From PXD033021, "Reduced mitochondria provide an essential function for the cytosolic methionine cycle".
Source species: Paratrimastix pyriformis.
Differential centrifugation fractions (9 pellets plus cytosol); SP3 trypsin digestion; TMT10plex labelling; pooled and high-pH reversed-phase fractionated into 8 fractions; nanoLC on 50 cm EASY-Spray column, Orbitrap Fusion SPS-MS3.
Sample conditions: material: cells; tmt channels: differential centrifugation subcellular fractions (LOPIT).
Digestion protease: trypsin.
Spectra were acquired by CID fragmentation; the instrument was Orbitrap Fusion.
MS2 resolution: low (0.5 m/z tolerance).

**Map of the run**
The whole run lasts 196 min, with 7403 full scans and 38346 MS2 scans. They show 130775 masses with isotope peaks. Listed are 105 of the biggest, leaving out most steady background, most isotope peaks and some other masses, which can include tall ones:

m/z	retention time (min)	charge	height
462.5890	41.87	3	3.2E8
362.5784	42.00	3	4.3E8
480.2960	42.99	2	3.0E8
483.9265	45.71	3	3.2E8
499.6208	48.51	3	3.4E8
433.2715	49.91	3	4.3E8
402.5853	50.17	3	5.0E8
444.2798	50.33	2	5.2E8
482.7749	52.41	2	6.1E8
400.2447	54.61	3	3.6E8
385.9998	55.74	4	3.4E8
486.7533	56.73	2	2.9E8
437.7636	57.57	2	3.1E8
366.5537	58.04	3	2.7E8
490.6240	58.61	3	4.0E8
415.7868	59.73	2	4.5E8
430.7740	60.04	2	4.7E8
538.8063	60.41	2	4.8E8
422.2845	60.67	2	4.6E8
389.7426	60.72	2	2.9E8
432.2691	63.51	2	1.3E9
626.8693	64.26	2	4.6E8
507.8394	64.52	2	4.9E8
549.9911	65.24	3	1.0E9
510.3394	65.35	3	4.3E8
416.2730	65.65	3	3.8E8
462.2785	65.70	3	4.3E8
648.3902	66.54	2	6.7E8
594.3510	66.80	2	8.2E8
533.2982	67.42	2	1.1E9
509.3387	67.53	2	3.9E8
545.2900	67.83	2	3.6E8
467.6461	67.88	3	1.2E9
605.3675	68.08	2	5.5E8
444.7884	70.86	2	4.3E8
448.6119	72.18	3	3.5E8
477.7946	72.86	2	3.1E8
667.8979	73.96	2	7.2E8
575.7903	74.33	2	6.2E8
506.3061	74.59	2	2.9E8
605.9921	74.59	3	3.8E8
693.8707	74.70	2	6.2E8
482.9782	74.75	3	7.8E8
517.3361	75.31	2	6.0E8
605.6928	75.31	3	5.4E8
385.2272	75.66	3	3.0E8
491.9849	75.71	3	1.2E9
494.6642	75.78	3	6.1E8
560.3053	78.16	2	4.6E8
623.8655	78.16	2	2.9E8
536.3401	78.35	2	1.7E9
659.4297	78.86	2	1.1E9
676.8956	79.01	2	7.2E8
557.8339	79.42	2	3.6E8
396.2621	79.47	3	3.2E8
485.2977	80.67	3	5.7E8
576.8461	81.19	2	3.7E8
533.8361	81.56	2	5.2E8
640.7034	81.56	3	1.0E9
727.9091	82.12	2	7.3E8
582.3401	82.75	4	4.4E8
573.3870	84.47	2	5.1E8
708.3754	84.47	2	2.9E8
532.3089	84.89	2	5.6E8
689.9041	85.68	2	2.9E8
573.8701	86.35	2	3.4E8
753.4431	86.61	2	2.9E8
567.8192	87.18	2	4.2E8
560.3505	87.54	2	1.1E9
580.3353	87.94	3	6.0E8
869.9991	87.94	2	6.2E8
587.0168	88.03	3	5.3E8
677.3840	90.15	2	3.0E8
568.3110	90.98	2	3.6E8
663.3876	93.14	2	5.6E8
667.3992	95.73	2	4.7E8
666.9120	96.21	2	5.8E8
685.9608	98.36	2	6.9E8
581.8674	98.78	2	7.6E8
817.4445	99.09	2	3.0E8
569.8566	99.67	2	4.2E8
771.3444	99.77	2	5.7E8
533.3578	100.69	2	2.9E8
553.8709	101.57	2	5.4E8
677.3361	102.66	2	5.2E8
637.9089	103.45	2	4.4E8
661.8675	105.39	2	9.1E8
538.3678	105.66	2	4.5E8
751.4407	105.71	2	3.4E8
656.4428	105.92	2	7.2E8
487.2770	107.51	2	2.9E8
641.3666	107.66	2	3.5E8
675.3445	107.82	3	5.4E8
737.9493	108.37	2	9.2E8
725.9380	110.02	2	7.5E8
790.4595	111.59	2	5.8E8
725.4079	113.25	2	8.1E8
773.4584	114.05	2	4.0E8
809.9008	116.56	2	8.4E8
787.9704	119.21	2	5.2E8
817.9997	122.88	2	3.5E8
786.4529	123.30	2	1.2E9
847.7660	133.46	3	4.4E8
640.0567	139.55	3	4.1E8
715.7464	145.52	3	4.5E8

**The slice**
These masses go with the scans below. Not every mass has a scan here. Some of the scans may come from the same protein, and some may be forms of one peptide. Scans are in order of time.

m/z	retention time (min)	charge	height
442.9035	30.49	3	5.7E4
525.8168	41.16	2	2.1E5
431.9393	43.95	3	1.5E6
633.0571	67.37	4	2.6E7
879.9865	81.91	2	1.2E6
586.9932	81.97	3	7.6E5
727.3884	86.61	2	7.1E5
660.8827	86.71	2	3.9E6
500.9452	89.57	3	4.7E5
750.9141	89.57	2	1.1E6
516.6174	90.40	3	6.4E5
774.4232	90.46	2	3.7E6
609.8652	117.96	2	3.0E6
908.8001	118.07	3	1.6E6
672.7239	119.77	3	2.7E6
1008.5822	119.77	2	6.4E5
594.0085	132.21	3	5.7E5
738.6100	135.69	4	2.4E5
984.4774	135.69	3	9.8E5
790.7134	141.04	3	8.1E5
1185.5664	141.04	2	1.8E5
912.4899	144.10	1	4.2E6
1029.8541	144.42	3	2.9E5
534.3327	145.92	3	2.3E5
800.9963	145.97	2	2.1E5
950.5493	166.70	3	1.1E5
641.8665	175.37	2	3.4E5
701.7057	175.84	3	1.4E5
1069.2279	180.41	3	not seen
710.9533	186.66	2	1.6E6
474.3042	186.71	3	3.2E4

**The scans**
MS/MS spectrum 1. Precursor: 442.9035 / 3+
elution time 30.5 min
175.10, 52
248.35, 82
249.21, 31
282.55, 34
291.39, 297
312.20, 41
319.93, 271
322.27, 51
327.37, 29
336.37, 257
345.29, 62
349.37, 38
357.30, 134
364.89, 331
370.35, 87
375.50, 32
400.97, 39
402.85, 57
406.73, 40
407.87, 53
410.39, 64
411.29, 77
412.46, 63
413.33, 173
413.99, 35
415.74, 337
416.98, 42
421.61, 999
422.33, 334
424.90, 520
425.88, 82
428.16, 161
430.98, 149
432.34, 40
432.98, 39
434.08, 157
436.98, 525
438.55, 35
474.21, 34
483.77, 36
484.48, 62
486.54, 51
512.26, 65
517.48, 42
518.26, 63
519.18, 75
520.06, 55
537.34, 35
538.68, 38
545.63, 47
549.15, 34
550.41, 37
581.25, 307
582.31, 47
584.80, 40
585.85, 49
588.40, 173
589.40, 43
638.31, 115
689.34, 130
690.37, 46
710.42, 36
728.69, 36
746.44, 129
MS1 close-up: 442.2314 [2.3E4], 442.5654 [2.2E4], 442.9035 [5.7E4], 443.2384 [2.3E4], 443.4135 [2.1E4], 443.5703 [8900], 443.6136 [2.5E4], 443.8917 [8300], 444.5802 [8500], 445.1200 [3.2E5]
Match: [TMT6plex]-TDAATGPATHR
Certainty: very strong
Could also be: none found
Annotated peaks:
- y1 +R, 175.10
- y2 +H, 312.20
- y3 +T, 413.33
- y5 +PA, 581.25
- y5 2+, 291.39
- y6 +G, 638.31
- y6 2+, 319.93
- y7 2+ +T, 370.35
- b4, 588.40
- b5 +T, 689.34
- b6 +G, 746.44
- b7 2+ +P, 422.33
- b2-H2O, 428.16
- b5-H2O 2+, 336.37
- b6-H2O 2+, 364.89
- prec-H2O 3+, 436.98
- y5 iso1, 582.31
- b4 iso1, 589.40
- b5 iso1, 690.37

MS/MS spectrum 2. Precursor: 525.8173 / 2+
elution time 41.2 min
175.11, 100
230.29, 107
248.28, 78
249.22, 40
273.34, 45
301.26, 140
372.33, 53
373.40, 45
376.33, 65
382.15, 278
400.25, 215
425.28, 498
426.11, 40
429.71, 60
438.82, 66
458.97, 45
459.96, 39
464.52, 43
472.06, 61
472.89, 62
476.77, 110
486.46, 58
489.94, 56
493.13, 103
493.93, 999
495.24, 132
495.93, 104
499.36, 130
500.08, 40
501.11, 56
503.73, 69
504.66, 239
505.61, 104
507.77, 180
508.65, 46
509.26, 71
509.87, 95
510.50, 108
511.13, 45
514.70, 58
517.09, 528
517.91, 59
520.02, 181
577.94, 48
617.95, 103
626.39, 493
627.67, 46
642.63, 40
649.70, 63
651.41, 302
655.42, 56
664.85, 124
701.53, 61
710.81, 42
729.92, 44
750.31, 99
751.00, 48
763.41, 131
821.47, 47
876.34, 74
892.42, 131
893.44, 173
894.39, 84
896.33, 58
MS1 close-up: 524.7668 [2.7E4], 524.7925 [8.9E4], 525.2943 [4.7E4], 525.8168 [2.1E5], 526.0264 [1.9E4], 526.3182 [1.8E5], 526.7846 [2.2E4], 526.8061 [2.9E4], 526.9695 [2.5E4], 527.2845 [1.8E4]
Match: [TMT6plex]-AVPEHIR
Certainty: weak
Could also be: none found
Annotated peaks:
- y1 +R, 175.11
- y3 +HI, 425.28
- y5 +PE, 651.41
- y6 +V, 750.31
- b1 +[TMT6plex]-A, 301.26
- b2 +V, 400.25
- b4 +PE, 626.39
- b5 +H, 763.41
- a1, 273.34
- a2, 372.33
- b2-H2O or b5 2+, 382.15
- prec-H2O 2+, 517.09
- y3 iso1, 426.11

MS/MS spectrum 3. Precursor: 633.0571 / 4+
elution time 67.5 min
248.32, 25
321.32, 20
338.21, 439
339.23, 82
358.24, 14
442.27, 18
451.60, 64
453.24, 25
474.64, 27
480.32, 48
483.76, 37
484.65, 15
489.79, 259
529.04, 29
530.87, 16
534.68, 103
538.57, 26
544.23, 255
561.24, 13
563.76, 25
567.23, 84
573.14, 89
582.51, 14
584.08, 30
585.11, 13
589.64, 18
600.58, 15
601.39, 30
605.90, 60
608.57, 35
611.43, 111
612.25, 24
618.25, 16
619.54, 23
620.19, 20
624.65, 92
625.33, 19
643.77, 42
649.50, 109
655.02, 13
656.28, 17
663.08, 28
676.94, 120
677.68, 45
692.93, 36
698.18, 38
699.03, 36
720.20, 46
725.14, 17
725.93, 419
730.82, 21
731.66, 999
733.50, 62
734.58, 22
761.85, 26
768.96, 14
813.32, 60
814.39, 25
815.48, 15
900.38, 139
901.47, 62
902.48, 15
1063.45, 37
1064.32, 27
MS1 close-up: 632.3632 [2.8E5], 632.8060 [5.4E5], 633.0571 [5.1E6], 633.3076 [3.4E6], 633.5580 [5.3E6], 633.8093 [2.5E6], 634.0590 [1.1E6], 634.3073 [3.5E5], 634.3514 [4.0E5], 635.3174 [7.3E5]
Match: unidentified

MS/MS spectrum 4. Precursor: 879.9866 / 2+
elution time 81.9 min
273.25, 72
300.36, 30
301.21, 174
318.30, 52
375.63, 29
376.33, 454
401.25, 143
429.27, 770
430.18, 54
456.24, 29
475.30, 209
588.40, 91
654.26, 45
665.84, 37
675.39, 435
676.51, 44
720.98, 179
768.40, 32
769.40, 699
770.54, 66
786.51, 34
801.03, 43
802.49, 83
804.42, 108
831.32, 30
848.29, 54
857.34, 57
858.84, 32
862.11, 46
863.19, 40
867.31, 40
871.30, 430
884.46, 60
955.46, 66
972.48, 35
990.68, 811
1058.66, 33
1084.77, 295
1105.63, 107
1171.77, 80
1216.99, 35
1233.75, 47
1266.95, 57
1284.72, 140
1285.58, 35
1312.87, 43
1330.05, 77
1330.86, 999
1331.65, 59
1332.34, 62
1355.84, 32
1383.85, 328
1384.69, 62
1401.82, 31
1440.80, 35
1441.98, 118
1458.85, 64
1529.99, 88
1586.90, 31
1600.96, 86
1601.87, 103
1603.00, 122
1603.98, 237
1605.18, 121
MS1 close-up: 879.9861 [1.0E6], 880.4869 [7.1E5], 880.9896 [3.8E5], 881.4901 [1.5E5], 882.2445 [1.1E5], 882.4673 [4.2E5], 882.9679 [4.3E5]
Match: [TMT6plex]-AQPQDDAESLVK[TMT6plex]
Certainty: very strong
Could also be: none found
Annotated peaks:
- y1 +K[TMT6plex], 376.33
- y2 +V, 475.30
- y3 +L, 588.40
- y4 +S, 675.39
- y5 +E, 804.42
- y7 +DA, 990.68
- y8 +D, 1105.63
- y9 +Q, 1233.75
- y10 +P, 1330.86
- y10 2+, 665.84
- y11 +Q, 1458.85
- b1 +[TMT6plex]-A, 301.21
- b2 +Q, 429.27
- b4 +PQ, 654.26
- b5 +D, 769.40
- b6 +D, 884.46
- b7 +A, 955.46
- b8 +E, 1084.77
- b9 +S, 1171.77
- b10 +L, 1284.72
- b11 +V, 1383.85
- y5-H2O, 786.51
- y7-H2O, 972.48
- y10-H2O, 1312.87
- y11-H2O, 1440.80
- y11-H2O 2+, 720.98
- b6-NH3, 867.31
- a1, 273.25
- a2, 401.25
- prec-H2O 2+, 871.30
- b2 iso1, 430.18
- y4 iso1, 676.51
- b5 iso1, 770.54
- b10 iso1, 1285.58
- b11 iso1, 1384.69

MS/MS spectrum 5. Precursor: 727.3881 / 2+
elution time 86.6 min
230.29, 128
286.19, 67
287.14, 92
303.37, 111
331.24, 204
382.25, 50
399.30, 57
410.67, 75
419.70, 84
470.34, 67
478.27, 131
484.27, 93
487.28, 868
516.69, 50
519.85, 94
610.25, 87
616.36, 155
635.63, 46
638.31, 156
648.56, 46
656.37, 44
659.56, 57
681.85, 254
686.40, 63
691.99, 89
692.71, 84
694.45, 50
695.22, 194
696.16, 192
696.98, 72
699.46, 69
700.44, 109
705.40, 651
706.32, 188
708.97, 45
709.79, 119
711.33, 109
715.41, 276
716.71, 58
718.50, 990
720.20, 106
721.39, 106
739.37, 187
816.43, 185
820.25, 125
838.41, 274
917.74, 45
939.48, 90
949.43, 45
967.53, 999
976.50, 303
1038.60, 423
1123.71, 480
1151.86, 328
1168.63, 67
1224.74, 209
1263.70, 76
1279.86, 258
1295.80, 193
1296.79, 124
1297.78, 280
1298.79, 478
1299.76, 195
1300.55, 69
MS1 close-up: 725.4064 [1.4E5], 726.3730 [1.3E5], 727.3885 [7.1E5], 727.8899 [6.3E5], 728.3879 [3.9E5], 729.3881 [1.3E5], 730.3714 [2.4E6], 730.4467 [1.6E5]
Match: [TMT6plex]-TFC[Carbamidomethyl]TVEALQR
Certainty: very strong
Could also be: none found
Annotated peaks:
- y4, 487.28
- y5 +E, 616.36
- y6 +V, 715.41
- y7 +T, 816.43
- y8 +C[Carbamidomethyl], 976.50
- y9 +F, 1123.71
- b1 +[TMT6plex]-T, 331.24
- b2 +F, 478.27
- b3 +C[Carbamidomethyl], 638.31
- b4 +T, 739.37
- b5 +V, 838.41
- b6 +E, 967.53
- b7 +A, 1038.60
- y2-NH3, 286.19
- y3-NH3, 399.30
- y4-NH3, 470.34
- b4-H2O, 721.39
- b6-H2O, 949.43
- a3, 610.25
- a4, 711.33
- a6, 939.48
- a1 or y2, 303.37
- prec-H2O 2+, 718.50

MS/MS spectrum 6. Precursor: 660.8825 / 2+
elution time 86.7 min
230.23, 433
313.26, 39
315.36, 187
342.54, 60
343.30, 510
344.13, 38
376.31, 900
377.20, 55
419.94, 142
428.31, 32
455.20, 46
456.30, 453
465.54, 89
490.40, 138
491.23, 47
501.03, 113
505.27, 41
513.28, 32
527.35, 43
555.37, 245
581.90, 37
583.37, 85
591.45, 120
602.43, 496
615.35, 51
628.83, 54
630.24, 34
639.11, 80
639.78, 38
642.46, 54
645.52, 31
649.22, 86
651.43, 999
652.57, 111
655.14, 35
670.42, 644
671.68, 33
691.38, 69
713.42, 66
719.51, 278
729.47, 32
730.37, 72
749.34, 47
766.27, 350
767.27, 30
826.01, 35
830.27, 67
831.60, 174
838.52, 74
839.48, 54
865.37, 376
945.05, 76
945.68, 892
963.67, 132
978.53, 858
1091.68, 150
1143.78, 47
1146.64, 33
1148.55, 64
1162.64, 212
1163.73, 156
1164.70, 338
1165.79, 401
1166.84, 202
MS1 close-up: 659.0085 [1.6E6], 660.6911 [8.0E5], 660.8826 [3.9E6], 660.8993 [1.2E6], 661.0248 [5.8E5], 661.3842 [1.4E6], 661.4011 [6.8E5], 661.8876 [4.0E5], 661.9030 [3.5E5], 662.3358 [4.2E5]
Match: [TMT6plex]-ILVDC[Carbamidomethyl]DK[TMT6plex]
Certainty: very strong
Could also be: none found
Annotated peaks:
- y1 +K[TMT6plex], 376.31
- y3 +C[Carbamidomethyl]D, 651.43
- y4 +D, 766.27
- y5 +V, 865.37
- y6 +L, 978.53
- b1 +[TMT6plex]-I, 343.30
- b2 +L, 456.30
- b3 +V, 555.37
- b4 +D, 670.42
- y4-NH3, 749.34
- a1, 315.36
- a2, 428.31
- a3, 527.35
- a4, 642.46
- y1 iso1, 377.20
- y3 iso1, 652.57
- y4 iso1, 767.27

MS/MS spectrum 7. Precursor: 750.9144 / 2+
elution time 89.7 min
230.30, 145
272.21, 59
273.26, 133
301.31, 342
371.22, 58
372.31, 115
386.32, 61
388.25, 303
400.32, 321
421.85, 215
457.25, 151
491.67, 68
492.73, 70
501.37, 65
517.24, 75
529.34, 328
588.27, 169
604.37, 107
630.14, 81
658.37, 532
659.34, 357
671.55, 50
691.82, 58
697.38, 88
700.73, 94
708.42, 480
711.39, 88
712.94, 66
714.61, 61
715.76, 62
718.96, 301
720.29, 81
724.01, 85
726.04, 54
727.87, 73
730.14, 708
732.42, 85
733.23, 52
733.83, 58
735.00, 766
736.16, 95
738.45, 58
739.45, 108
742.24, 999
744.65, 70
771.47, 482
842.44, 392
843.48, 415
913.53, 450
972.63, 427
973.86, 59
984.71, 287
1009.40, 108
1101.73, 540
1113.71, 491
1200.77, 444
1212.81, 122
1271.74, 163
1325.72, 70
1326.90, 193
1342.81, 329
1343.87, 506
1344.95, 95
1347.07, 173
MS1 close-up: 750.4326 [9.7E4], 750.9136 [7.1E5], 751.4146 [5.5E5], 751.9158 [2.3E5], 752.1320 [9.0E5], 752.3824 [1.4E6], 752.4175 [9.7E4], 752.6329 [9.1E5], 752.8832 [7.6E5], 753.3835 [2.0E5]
Match: [TMT6plex]-AVEELAAAEVNR
Certainty: very strong
Could also be: none found
Annotated peaks:
- y3 +VNR, 388.25
- y4 +E, 517.24
- y5 +A, 588.27
- y6 +A, 659.34
- y7 +A, 730.14
- y8 +L, 843.48
- y9 +E, 972.63
- y10 +E, 1101.73
- y11 +V, 1200.77
- b1 +[TMT6plex]-A, 301.31
- b2 +V, 400.32
- b3 +E, 529.34
- b4 +E, 658.37
- b5 +L, 771.47
- b6 +A, 842.44
- b7 +A, 913.53
- b8 +A, 984.71
- b9 +E, 1113.71
- b10 +V, 1212.81
- b11 +N, 1326.90
- y2-NH3, 272.21
- y3-NH3, 371.22
- a1, 273.26
- a2, 372.31
- a3, 501.37
- prec-H2O 2+, 742.24

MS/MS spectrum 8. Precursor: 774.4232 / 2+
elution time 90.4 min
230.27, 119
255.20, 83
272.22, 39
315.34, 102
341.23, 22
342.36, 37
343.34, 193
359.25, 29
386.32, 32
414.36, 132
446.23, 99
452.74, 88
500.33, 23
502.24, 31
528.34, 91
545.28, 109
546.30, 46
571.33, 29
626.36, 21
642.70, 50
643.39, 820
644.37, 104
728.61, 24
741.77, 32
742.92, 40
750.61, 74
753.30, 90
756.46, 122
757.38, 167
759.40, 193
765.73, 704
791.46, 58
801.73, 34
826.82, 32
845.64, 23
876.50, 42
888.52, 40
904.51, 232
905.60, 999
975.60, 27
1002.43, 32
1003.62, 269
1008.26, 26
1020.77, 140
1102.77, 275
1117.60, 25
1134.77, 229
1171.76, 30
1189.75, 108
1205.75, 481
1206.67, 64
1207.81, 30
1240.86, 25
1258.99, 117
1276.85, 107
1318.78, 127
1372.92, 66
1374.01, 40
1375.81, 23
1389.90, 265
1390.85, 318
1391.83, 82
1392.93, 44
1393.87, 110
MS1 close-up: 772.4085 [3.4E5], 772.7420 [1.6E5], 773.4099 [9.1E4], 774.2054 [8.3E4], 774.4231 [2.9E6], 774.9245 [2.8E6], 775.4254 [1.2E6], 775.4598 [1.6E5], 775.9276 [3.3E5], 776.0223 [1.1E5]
Match: [TMT6plex]-LANDNFVVSSPR
Certainty: very strong
Could also be: none found
Annotated peaks:
- y2 +PR, 272.22
- y3 +S, 359.25
- y4 +S, 446.23
- y5 +V, 545.28
- y7 +FV, 791.46
- y8 +N, 905.60
- y9 +D, 1020.77
- y10 +N, 1134.77
- y11 +A, 1205.75
- b1 +[TMT6plex]-L, 343.34
- b2 +A, 414.36
- b3 +N, 528.34
- b4 +D, 643.39
- b5 +N, 757.38
- b6 +F, 904.51
- b7 +V, 1003.62
- b8 +V, 1102.77
- b9 +S, 1189.75
- b10 +S, 1276.85
- y2-NH3, 255.20
- y3-H2O, 341.23
- y3-NH3, 342.36
- y8-NH3, 888.52
- y10-NH3, 1117.60
- b9-H2O, 1171.76
- a1, 315.34
- a2, 386.32
- a3, 500.33
- a6, 876.50
- a7, 975.60
- prec-H2O 2+, 765.73
- y5 iso1, 546.30
- y11 iso1, 1206.67

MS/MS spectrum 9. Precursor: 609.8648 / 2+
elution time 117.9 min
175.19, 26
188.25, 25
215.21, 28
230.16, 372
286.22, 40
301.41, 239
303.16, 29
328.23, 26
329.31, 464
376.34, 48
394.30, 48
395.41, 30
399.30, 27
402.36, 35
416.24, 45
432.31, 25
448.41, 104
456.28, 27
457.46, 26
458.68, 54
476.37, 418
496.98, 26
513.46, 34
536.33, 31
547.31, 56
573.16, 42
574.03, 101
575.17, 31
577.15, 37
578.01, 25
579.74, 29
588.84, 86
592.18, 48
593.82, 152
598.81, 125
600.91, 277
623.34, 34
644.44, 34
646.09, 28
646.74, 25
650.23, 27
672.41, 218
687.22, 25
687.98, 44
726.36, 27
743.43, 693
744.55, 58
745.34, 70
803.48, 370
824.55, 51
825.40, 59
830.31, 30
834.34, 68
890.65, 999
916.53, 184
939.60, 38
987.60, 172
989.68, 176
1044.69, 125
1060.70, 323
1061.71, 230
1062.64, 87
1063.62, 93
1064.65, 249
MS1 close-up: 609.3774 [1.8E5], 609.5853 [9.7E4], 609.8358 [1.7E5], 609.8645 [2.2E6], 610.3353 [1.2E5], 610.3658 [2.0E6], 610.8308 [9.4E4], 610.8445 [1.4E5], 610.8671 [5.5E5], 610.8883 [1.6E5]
Match: [TMT6plex]-VFPVMLAGR
Certainty: very strong
Could also be: none found
Annotated peaks:
- y1 +R, 175.19
- y3 +AG, 303.16
- y4 +L, 416.24
- y5 +M, 547.31
- y7 +PV, 743.43
- y8 +F, 890.65
- b1 +[TMT6plex]-V, 329.31
- b2 +F, 476.37
- b4 +PV, 672.41
- b5 +M, 803.48
- b6 +L, 916.53
- b7 +A, 987.60
- b8 +G, 1044.69
- y2-NH3, 215.21
- y3-NH3, 286.22
- y4-NH3, 399.30
- y7-NH3, 726.36
- a2, 448.41
- a4, 644.44
- prec-H2O 2+, 600.91
- y7 iso1, 744.55

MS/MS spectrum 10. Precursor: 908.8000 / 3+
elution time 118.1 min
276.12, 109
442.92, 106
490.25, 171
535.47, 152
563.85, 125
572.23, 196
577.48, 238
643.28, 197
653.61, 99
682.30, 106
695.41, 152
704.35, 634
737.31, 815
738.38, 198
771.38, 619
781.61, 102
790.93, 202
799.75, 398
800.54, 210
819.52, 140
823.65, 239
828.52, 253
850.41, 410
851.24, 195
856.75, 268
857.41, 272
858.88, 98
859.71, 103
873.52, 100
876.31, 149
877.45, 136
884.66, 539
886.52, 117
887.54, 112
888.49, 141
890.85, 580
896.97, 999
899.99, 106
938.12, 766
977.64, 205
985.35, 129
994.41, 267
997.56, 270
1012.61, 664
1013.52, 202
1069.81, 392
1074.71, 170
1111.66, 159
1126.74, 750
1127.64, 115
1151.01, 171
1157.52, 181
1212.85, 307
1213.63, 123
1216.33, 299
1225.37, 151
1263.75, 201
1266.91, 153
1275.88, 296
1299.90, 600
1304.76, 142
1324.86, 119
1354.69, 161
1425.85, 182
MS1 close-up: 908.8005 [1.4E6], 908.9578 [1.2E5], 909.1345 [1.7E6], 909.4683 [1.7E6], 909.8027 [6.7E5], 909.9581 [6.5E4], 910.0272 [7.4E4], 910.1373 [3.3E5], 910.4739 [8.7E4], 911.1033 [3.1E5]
Match: [TMT6plex]-NEVAQLQGGPTTSTNFIC[Carbamidomethyl]STLTR
Certainty: very strong
Could also be: none found
Annotated peaks:
- y2 +TR, 276.12
- y4 +TL, 490.25
- y5 +S, 577.48
- y6 +C[Carbamidomethyl], 737.31
- y7 +I, 850.41
- y8 +F, 997.56
- y9 +N, 1111.66
- y10 +T, 1212.85
- y11 +S, 1299.90
- y14 2+ +PTT, 799.75
- y15 2+ +G, 828.52
- y16 2+ +G, 857.41
- y18 2+ +LQ, 977.64
- b4, 643.28
- b5 +Q, 771.38
- b6 +L, 884.66
- b7 +Q, 1012.61
- b8 +G, 1069.81
- b11 +GPT, 1324.86
- b12 +T, 1425.85
- b16 2+, 938.12
- b18 2+ +IC[Carbamidomethyl], 1074.71
- b21 2+ +STL, 1225.37
- b22 2+ +T, 1275.88
- b12-H2O 2+, 704.35
- b21-H2O 2+, 1216.33
- b22-H2O 2+, 1266.91
- b9 or y21 2+, 1126.74
- y6 iso1, 738.38
- y7 iso1, 851.24
- b7 iso1, 1013.52

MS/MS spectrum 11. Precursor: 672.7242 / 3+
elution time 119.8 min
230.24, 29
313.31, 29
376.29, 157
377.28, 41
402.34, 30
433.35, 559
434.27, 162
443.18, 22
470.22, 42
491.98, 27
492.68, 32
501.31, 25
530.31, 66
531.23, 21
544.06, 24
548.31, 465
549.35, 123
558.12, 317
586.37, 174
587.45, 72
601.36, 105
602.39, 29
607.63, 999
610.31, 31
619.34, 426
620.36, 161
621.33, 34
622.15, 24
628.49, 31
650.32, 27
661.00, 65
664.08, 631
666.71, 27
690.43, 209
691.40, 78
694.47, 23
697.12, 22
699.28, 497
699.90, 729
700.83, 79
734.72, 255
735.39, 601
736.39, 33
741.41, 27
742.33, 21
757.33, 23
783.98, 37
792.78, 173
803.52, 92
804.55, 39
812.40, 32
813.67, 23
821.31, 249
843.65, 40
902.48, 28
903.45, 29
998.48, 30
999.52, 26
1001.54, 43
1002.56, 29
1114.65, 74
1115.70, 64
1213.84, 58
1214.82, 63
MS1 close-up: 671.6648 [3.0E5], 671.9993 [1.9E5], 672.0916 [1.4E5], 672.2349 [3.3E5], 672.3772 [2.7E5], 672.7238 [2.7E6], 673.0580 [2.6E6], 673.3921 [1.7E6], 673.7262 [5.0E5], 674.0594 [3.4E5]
Match: [TMT6plex]-VGSLPC[Carbamidomethyl]TGIVIAADGK[TMT6plex]
Certainty: very strong
Could also be: none found
Annotated peaks:
- y1 +K[TMT6plex], 376.29
- y2 +G, 433.35
- y3 +D, 548.31
- y4 +A, 619.34
- y5 +A, 690.43
- y6 +I, 803.52
- y6 2+, 402.34
- y7 +V, 902.48
- b4, 586.37
- b8, 1001.54
- b8 2+, 501.31
- b9 +I, 1114.65
- b9 2+, 558.12
- b10 +V, 1213.84
- b10 2+, 607.63
- b11 2+ +I, 664.08
- b12 2+ +A, 699.90
- b13 2+ +A, 735.39
- b14 2+ +D, 792.78
- b15 2+ +G, 821.31
- y3-H2O, 530.31
- y4-H2O, 601.36
- y1 iso1, 377.28
- y2 iso1, 434.27
- y3-H2O iso1, 531.23
- y3 iso1, 549.35
- y4 iso1, 620.36
- y5 iso1, 691.40
- y6 iso1, 804.55
- b8 iso1, 1002.56
- b9 iso1, 1115.70

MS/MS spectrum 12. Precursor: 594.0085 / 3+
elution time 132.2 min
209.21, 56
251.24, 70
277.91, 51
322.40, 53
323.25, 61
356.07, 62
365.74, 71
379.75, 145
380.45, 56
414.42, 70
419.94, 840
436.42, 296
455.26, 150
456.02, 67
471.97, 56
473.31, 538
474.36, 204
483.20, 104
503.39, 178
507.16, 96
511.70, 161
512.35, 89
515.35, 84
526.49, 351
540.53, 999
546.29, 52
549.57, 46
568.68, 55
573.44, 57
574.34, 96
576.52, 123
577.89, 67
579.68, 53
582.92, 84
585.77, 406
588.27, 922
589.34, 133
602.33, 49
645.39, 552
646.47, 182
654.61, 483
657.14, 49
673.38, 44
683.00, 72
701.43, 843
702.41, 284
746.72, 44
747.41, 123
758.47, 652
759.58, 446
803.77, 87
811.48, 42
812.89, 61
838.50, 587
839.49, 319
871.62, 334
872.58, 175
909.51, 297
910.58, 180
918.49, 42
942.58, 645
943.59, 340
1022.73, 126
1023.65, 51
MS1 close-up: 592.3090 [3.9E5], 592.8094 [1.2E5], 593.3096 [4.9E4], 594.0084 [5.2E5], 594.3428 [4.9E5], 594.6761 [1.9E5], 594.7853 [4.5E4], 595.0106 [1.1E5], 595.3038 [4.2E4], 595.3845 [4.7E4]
Match: [TMT6plex]-ALC[Carbamidomethyl]AILAHLDGQLR
Certainty: very strong
Could also be: none found
Annotated peaks:
- y4, 473.31
- y6 +LD, 701.43
- y7 +H, 838.50
- y7 2+, 419.94
- y8 +A, 909.51
- y9 +L, 1022.73
- y9 2+, 511.70
- b2 +[TMT6plex]-AL, 414.42
- b3 +C[Carbamidomethyl], 574.34
- b4 +A, 645.39
- b5 +I, 758.47
- b6 +L, 871.62
- b6 2+, 436.42
- b7 +A, 942.58
- b7 2+, 471.97
- b8 2+ +H, 540.53
- b10 2+ +LD, 654.61
- b11 2+ +G, 683.00
- b13 2+ +QL, 803.77
- a3, 546.29
- y8 2+ or y4-H2O, 455.26
- y4 iso1, 474.36
- b4 iso1, 646.47
- y6 iso1, 702.41
- y7 iso1, 839.49
- b6 iso1, 872.58
- y8 iso1, 910.58
- b7 iso1, 943.59
- y9 iso1, 1023.65

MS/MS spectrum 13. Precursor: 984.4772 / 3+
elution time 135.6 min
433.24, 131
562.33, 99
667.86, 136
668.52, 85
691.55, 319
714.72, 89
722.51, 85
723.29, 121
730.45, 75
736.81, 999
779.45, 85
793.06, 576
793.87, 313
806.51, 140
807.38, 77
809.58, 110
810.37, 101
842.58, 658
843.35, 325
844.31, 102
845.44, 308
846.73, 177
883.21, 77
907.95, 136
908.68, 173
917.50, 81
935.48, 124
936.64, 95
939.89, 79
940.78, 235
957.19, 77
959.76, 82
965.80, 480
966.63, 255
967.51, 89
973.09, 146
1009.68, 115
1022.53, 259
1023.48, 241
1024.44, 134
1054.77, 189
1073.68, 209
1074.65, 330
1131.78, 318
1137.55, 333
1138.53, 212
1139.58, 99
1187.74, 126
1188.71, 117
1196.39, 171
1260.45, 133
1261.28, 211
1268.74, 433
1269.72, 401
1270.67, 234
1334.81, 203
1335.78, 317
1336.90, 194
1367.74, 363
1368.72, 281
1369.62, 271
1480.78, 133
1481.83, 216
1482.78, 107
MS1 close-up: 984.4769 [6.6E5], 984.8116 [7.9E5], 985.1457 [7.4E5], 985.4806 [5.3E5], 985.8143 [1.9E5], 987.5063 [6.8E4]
Match: [TMT6plex]-GTGWVDIDNFHLVMDSEDEEGK[TMT6plex]
Certainty: very strong
Could also be: none found
Annotated peaks:
- y2 +GK[TMT6plex], 433.24
- y3 +E, 562.33
- y4 +E, 691.55
- y5 +D, 806.51
- y6 +E, 935.48
- y7 +S, 1022.53
- y8 +D, 1137.55
- y9 +M, 1268.74
- y10 +V, 1367.74
- y11 +L, 1480.78
- y12 2+ +H, 809.58
- y13 2+ +F, 883.21
- y14 2+ +N, 939.89
- b5, 730.45
- b6 +D, 845.44
- b9 +IDN, 1187.74
- b10 +F, 1334.81
- b11 2+ +H, 736.81
- b12 2+ +L, 793.06
- b13 2+ +V, 842.58
- b14 2+ +M, 907.95
- b15 2+ +D, 965.80
- b20 2+, 1260.45
- y6-H2O, 917.50
- b8 or b17 2+, 1073.68
- y5 iso1, 807.38
- y6 iso1, 936.64
- y8 iso1, 1138.53
- b9 iso1, 1188.71
- y9 iso1, 1269.72
- y10 iso1, 1368.72

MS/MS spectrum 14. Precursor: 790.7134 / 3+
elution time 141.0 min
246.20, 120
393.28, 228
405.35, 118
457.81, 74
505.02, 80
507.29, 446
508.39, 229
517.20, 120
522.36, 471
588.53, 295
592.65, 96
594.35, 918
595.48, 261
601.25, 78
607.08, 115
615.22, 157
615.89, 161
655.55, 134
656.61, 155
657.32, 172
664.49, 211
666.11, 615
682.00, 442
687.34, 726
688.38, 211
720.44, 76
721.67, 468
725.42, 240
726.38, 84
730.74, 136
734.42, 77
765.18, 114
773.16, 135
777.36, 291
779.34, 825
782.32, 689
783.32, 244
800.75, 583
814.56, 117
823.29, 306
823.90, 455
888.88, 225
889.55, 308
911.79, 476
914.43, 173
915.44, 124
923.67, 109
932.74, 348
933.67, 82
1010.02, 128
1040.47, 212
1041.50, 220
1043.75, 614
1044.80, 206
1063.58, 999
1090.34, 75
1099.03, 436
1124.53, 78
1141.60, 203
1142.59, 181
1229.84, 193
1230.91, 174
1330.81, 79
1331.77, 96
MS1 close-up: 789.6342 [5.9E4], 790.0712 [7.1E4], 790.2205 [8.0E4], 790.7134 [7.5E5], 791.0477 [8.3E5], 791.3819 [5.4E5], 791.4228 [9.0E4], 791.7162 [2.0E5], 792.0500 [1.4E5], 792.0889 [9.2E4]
Match: [TMT6plex]-DTAAVLNEWTEEGMSNFAR
Certainty: very strong
Could also be: none found
Annotated peaks:
- y2 +AR, 246.20
- y3 +F, 393.28
- y4 +N, 507.29
- y5 +S, 594.35
- y6 +M, 725.42
- y7 +G, 782.32
- y9 +EE, 1040.47
- y10 +T, 1141.60
- y11 2+ +W, 664.49
- b3 +[TMT6plex]-DTA, 517.20
- b4 +A, 588.53
- b5 +V, 687.34
- b6 +L, 800.75
- b7 +N, 914.43
- b7 2+, 457.81
- b8 +E, 1043.75
- b9 +W, 1229.84
- b10 +T, 1330.81
- b10 2+, 666.11
- b11 2+ +E, 730.74
- b13 2+ +EG, 823.90
- b14 2+ +M, 888.88
- b15 2+ +S, 932.74
- y10-NH3, 1124.53
- y11-H2O 2+, 655.55
- b11-H2O 2+, 721.67
- b13-H2O 2+, 814.56
- b15-H2O 2+, 923.67
- y5 iso1, 595.48
- b5 iso1, 688.38
- y6 iso1, 726.38
- y7 iso1, 783.32
- b7 iso1, 915.44
- b8 iso1, 1044.80
- y10 iso1, 1142.59
- b9 iso1, 1230.91

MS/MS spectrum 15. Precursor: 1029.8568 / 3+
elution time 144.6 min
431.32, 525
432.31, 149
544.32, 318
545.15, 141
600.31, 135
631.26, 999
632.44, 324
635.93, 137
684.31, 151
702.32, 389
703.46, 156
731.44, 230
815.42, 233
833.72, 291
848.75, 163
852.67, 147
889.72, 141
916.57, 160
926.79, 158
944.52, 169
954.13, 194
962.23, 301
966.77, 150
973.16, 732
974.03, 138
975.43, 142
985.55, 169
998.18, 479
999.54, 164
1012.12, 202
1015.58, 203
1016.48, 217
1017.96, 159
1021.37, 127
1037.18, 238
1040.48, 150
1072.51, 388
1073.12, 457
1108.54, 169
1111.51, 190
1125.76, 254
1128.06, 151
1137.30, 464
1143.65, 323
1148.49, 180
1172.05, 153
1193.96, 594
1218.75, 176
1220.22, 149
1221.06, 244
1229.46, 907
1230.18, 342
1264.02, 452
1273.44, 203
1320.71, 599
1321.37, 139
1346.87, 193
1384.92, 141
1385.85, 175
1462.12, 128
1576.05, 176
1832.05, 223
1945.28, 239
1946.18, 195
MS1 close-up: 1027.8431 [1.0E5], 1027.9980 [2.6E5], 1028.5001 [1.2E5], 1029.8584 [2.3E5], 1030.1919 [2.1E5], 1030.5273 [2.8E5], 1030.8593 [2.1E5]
Match: [TMT6plex]-GLAEC[Carbamidomethyl]TTGQAQDLEQIQAELASLQQR
Certainty: very strong
Could also be: none found
Annotated peaks:
- y3 +QQR, 431.32
- y4 +L, 544.32
- y5 +S, 631.26
- y6 +A, 702.32
- y7 +L, 815.42
- y8 +E, 944.52
- y9 +A, 1015.58
- y10 +Q, 1143.65
- b4, 600.31
- b10, 1218.75
- b11 +Q, 1346.87
- b12 2+ +D, 731.44
- b14 2+ +LE, 852.67
- b15 +Q, 1832.05
- b15 2+, 916.57
- b16 2+ +I, 973.16
- b17 2+ +Q, 1037.18
- b18 2+ +A, 1072.51
- b19 2+ +E, 1137.30
- b20 2+ +L, 1193.96
- b21 2+ +A, 1229.46
- y6-H2O, 684.31
- b19-H2O 2+, 1128.06
- b21-H2O 2+, 1220.22
- b7 or y17-H2O 2+, 962.23
- y3 iso1, 432.31
- y4 iso1, 545.15
- y5 iso1, 632.44
- y6 iso1, 703.46

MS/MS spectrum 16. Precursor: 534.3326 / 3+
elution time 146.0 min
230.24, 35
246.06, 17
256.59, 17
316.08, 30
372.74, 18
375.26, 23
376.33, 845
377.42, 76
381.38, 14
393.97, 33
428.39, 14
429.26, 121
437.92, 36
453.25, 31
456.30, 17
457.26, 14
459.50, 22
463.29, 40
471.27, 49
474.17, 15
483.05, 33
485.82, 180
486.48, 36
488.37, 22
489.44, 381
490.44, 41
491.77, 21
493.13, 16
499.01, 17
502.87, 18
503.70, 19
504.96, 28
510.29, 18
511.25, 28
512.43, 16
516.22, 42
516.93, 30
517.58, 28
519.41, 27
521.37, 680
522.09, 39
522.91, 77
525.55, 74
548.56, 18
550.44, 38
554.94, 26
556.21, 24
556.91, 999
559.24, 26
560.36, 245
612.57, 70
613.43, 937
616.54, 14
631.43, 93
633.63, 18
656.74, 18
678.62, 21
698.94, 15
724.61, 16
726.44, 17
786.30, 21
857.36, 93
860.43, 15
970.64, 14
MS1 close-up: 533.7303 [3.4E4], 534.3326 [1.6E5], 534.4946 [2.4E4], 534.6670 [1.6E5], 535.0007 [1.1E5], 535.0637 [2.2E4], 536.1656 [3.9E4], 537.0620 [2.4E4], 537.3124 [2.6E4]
Match: [TMT6plex]-AEWVAAIAALK[TMT6plex]
Certainty: very strong
Could also be: none found
Annotated peaks:
- y1 +K[TMT6plex], 376.33
- y2 +L, 489.44
- y3 +A, 560.36
- y4 +A, 631.43
- b5, 786.30
- b6 +A, 857.36
- b6 2+, 429.26
- b7 2+ +I, 485.82
- b8 2+ +A, 521.37
- b9 2+ +A, 556.91
- b10 2+ or y4-H2O, 613.43
- y1 iso1, 377.42
- y2 iso1, 490.44

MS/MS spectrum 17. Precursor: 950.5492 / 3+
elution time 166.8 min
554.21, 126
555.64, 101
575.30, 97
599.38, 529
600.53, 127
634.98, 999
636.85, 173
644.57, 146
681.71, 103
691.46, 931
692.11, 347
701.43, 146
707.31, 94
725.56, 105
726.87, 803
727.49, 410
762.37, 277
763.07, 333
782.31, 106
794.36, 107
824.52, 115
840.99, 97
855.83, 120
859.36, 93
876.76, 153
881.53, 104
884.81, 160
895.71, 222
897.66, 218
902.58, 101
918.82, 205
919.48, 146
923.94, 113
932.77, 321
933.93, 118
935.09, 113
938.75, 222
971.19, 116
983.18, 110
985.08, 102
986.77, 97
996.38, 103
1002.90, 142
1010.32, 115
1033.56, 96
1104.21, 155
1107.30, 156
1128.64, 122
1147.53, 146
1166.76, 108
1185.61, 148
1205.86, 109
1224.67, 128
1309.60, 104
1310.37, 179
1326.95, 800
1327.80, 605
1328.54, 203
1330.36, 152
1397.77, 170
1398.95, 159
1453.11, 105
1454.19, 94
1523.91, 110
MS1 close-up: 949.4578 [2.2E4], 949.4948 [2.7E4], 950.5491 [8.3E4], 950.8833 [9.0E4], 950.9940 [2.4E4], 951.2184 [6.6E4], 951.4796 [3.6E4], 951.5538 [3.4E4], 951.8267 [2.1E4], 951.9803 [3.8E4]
Match: [TMT6plex]-ASIVTPAASVAAIAAPSGQTLVELLNR
Certainty: weak
Could also be: none found
Annotated peaks:
- y12, 1326.95
- y13 +A, 1397.77
- b5, 701.43
- b11 2+, 599.38
- b12 2+ +A, 634.98
- b13 2+ +I, 691.46
- b14 2+ +A, 726.87
- b15 +A, 1523.91
- b15 2+, 762.37
- b24 2+, 1224.67
- y12 iso1, 1327.80
- y13 iso1, 1398.95

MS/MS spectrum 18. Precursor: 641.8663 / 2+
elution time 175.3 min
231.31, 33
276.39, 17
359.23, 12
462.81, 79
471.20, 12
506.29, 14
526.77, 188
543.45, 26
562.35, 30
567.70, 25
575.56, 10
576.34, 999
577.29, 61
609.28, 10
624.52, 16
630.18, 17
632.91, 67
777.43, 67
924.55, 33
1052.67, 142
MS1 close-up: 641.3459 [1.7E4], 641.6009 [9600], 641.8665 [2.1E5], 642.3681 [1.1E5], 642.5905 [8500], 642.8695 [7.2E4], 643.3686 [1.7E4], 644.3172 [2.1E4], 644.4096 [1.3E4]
Match: [TMT6plex]-LAESFFQVL
Certainty: very strong
Could also be: none found
Annotated peaks:
- y2 +VL, 231.31
- y3 +Q, 359.23
- b3 +[TMT6plex]-LAE, 543.45
- b5 +SF, 777.43
- b6 +F, 924.55
- b7 +Q, 1052.67
- prec-H2O 2+, 632.91

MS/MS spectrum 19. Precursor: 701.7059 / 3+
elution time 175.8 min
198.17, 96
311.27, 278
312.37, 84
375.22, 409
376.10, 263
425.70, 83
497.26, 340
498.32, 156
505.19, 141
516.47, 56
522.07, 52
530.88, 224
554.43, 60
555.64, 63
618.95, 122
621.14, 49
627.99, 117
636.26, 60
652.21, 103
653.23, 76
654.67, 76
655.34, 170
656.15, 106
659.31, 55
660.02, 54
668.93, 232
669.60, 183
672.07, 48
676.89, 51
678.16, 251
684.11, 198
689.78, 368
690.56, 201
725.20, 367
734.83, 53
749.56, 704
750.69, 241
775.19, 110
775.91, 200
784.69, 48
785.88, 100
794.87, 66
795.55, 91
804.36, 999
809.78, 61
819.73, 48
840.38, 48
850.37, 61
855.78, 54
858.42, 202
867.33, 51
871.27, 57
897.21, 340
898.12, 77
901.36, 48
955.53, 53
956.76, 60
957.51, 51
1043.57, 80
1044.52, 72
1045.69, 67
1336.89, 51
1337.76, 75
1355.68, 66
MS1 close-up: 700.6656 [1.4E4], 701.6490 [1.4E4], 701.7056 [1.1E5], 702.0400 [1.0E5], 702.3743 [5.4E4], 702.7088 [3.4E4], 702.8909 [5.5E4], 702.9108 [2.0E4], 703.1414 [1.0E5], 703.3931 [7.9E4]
Match: unidentified

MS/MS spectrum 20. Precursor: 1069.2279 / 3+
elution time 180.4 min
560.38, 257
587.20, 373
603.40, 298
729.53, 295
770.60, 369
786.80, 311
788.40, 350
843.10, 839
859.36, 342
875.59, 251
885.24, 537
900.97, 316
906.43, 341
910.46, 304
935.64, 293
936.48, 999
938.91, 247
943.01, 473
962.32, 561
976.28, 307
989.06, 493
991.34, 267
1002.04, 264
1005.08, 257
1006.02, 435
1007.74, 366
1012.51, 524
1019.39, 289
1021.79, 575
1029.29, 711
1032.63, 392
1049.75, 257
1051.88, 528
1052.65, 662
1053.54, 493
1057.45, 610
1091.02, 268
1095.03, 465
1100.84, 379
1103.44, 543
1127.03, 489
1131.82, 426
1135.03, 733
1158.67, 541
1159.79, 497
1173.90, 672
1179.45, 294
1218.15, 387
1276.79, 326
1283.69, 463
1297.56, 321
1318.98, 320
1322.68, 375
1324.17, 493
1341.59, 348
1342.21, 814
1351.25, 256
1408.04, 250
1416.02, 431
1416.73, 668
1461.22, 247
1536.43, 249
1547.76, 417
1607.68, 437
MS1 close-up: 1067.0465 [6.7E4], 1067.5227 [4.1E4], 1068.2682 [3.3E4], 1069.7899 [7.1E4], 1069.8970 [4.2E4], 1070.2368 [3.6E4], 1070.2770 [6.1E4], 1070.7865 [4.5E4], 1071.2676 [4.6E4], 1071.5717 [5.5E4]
Match: no peptide assigned

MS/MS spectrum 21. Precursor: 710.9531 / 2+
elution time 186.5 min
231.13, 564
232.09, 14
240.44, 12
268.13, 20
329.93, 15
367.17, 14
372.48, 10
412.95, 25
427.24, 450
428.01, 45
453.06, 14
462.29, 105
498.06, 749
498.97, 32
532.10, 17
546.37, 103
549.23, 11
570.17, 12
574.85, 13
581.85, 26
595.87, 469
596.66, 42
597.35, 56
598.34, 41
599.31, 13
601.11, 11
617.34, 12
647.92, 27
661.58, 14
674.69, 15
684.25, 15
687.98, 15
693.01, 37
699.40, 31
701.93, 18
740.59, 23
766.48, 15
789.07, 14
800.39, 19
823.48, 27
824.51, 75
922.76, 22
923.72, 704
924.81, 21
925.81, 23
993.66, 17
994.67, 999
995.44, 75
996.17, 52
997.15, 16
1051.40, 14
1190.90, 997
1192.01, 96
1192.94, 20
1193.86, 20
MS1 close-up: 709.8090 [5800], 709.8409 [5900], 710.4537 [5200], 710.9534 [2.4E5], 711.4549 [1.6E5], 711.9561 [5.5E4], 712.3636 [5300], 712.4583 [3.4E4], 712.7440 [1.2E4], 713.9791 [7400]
Match: [TMT6plex]-AALLLLVAPVPD
Certainty: very strong
Could also be: none found
Annotated peaks:
- y2 +PD, 231.13
- y4 +PV, 427.24
- y6 +VA, 597.35
- y8 +LL, 823.48
- b6, 824.51
- b7 +V, 923.72
- b8 +A, 994.67
- b10 +PV, 1190.90
- b7 iso1, 924.81
- b10 iso1, 1192.01

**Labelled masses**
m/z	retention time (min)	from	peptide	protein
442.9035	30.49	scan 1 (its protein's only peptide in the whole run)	[TMT6plex]-TDAATGPATHR	Tyrosine-protein phosphatase domain-containing protein (A0ABQ8USV6) (rests on one peptide)
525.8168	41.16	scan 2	[TMT6plex]-AVPEHIR (only a guess)	TmcB/TmcC TPR repeats domain-containing protein (A0ABQ8UQV4), if the peptide is right
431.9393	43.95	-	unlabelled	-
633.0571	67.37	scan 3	unlabelled	-
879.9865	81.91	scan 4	[TMT6plex]-AQPQDDAESLVK[TMT6plex]	Protein kinase domain-containing protein (A0ABQ8UTN7)
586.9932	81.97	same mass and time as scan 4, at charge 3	[TMT6plex]-AQPQDDAESLVK[TMT6plex]	Protein kinase domain-containing protein (A0ABQ8UTN7)
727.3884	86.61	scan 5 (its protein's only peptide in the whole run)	[TMT6plex]-TFC[Carbamidomethyl]TVEALQR	COPII coat assembly protein SEC16 (A0ABQ8UVQ8) (rests on one peptide)
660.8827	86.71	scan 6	[TMT6plex]-ILVDC[Carbamidomethyl]DK[TMT6plex]	Suppressor of Mek1 (A0ABQ8U9P0)
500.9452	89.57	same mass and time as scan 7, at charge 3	[TMT6plex]-AVEELAAAEVNR	TmcB/TmcC TPR repeats domain-containing protein (A0ABQ8UQV4)
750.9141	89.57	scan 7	[TMT6plex]-AVEELAAAEVNR	TmcB/TmcC TPR repeats domain-containing protein (A0ABQ8UQV4)
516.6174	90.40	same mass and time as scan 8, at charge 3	[TMT6plex]-LANDNFVVSSPR	Zymogen granule membrane glycoprotein (A0ABQ8UT05)
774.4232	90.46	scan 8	[TMT6plex]-LANDNFVVSSPR	Zymogen granule membrane glycoprotein (A0ABQ8UT05)
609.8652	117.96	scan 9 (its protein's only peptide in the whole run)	[TMT6plex]-VFPVMLAGR	Lysosomal dipeptide transporter MFSD1 (A0ABQ8UDY7) (rests on one peptide)
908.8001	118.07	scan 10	[TMT6plex]-NEVAQLQGGPTTSTNFIC[Carbamidomethyl]STLTR	Zymogen granule membrane glycoprotein (A0ABQ8UT05)
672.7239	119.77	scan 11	[TMT6plex]-VGSLPC[Carbamidomethyl]TGIVIAADGK[TMT6plex]	Zymogen granule membrane glycoprotein (A0ABQ8UT05)
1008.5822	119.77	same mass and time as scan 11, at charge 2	[TMT6plex]-VGSLPC[Carbamidomethyl]TGIVIAADGK[TMT6plex]	Zymogen granule membrane glycoprotein (A0ABQ8UT05)
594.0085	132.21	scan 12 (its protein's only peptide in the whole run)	[TMT6plex]-ALC[Carbamidomethyl]AILAHLDGQLR	Uncharacterized protein (A0ABQ8UAP8) (rests on one peptide)
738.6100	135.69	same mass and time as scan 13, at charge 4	[TMT6plex]-GTGWVDIDNFHLVMDSEDEEGK[TMT6plex]	Suppressor of Mek1 (A0ABQ8U9P0)
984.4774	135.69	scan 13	[TMT6plex]-GTGWVDIDNFHLVMDSEDEEGK[TMT6plex]	Suppressor of Mek1 (A0ABQ8U9P0)
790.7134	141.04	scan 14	[TMT6plex]-DTAAVLNEWTEEGMSNFAR	Protein kinase domain-containing protein (A0ABQ8UTN7)
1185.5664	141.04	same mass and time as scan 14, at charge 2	[TMT6plex]-DTAAVLNEWTEEGMSNFAR	Protein kinase domain-containing protein (A0ABQ8UTN7)
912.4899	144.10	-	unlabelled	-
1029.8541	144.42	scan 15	[TMT6plex]-GLAEC[Carbamidomethyl]TTGQAQDLEQIQAELASLQQR	Chromosome segregation protein SMC (A0ABQ8UN52)
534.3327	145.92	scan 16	[TMT6plex]-AEWVAAIAALK[TMT6plex]	Chromosome segregation protein SMC (A0ABQ8UN52)
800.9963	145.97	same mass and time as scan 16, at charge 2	[TMT6plex]-AEWVAAIAALK[TMT6plex]	Chromosome segregation protein SMC (A0ABQ8UN52)
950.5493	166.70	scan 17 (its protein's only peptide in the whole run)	[TMT6plex]-ASIVTPAASVAAIAAPSGQTLVELLNR (uncertain)	Uncharacterized protein (A0ABQ8UBR1), if the peptide is right (rests on one peptide)
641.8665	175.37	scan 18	[TMT6plex]-LAESFFQVL	Suppressor of Mek1 (A0ABQ8U9P0)
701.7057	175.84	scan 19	unlabelled	-
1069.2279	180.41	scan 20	unlabelled	-
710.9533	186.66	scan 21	[TMT6plex]-AALLLLVAPVPD	Protein kinase domain-containing protein (A0ABQ8UTN7)
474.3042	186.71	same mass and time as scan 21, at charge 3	[TMT6plex]-AALLLLVAPVPD	Protein kinase domain-containing protein (A0ABQ8UTN7)

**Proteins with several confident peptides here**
- Scans 4, 14 and 21: 3 peptides of Protein kinase domain-containing protein (PAPYR_478, A0ABQ8UTN7). These scans cover residues 24-42, 432-443 and 498-509 of its 509 residues.
- Scans 6, 13 and 18: 3 peptides of Suppressor of Mek1 (PAPYR_10055, A0ABQ8U9P0). These scans cover residues 342-363, 649-657 and 734-740 of its 1116 residues.
- Scans 8, 10 and 11: 3 peptides of Zymogen granule membrane glycoprotein (PAPYR_1452, A0ABQ8UT05). These scans cover residues 570-604 and 2845-2860 of its 3103 residues.
- Scans 15 and 16: 2 peptides of Chromosome segregation protein SMC (PAPYR_5194, A0ABQ8UN52). These scans cover residues 117-127 and 220-245 of its 306 residues.